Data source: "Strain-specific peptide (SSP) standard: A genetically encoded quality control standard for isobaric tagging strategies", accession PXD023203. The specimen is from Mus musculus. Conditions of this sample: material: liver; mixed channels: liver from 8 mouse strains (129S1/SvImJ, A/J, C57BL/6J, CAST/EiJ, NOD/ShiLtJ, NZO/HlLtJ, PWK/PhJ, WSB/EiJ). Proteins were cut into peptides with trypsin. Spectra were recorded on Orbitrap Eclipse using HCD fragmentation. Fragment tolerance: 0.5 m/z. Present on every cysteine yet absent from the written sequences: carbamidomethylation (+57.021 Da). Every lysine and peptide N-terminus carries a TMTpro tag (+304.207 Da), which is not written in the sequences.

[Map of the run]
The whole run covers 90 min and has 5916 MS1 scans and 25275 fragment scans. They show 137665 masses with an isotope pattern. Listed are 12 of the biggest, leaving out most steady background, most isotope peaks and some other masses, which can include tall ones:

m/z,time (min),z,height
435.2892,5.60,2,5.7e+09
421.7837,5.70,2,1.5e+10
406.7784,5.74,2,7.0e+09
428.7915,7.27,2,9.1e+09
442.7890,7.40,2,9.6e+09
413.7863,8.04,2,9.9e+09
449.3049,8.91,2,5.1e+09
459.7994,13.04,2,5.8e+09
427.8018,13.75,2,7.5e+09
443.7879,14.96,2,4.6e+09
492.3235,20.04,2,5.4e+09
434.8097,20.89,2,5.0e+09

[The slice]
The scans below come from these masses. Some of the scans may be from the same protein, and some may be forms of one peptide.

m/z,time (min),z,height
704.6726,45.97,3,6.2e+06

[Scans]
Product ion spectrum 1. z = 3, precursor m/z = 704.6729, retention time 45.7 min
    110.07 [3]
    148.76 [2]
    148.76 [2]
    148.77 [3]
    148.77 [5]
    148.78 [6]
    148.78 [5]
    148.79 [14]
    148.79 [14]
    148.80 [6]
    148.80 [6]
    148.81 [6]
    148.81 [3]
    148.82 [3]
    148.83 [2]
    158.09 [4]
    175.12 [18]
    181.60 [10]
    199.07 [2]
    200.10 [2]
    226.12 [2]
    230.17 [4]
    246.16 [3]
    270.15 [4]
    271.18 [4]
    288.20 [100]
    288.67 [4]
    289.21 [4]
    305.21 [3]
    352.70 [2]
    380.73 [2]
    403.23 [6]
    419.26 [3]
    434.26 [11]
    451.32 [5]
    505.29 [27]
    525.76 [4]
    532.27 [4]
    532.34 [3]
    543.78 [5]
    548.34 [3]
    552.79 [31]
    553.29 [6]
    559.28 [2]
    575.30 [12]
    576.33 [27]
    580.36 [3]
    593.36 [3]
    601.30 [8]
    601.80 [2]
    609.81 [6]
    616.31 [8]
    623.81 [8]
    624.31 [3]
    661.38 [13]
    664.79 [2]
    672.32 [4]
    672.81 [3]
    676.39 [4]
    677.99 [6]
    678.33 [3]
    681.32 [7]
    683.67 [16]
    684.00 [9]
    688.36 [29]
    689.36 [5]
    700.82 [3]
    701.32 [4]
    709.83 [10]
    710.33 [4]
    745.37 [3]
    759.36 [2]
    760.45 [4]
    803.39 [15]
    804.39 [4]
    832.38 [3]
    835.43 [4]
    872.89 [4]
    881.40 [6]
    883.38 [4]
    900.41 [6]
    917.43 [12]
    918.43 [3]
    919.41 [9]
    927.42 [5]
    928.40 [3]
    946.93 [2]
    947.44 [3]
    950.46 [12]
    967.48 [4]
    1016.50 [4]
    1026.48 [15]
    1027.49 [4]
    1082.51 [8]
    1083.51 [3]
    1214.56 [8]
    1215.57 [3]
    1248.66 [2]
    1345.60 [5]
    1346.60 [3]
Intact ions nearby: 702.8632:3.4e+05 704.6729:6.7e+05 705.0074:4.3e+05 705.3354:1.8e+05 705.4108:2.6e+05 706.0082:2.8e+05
Interpretation: NLEVSSCVSSEGPSEAR 85%
Explained peaks:
mz,ion
175.12,y(1)
661.38,b(3)
917.43,b(6)-NH3
919.41,y(9)
616.31,y(6)
532.27,b(2)
760.45,b(4)
832.38,y(8)
918.43,b(6)-NH3 isotope
419.26,b(1)
246.16,y(2)
745.37,y(7)
559.28,y(5)

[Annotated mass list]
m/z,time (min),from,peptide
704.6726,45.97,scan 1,NLEVSSCVSSEGPSEAR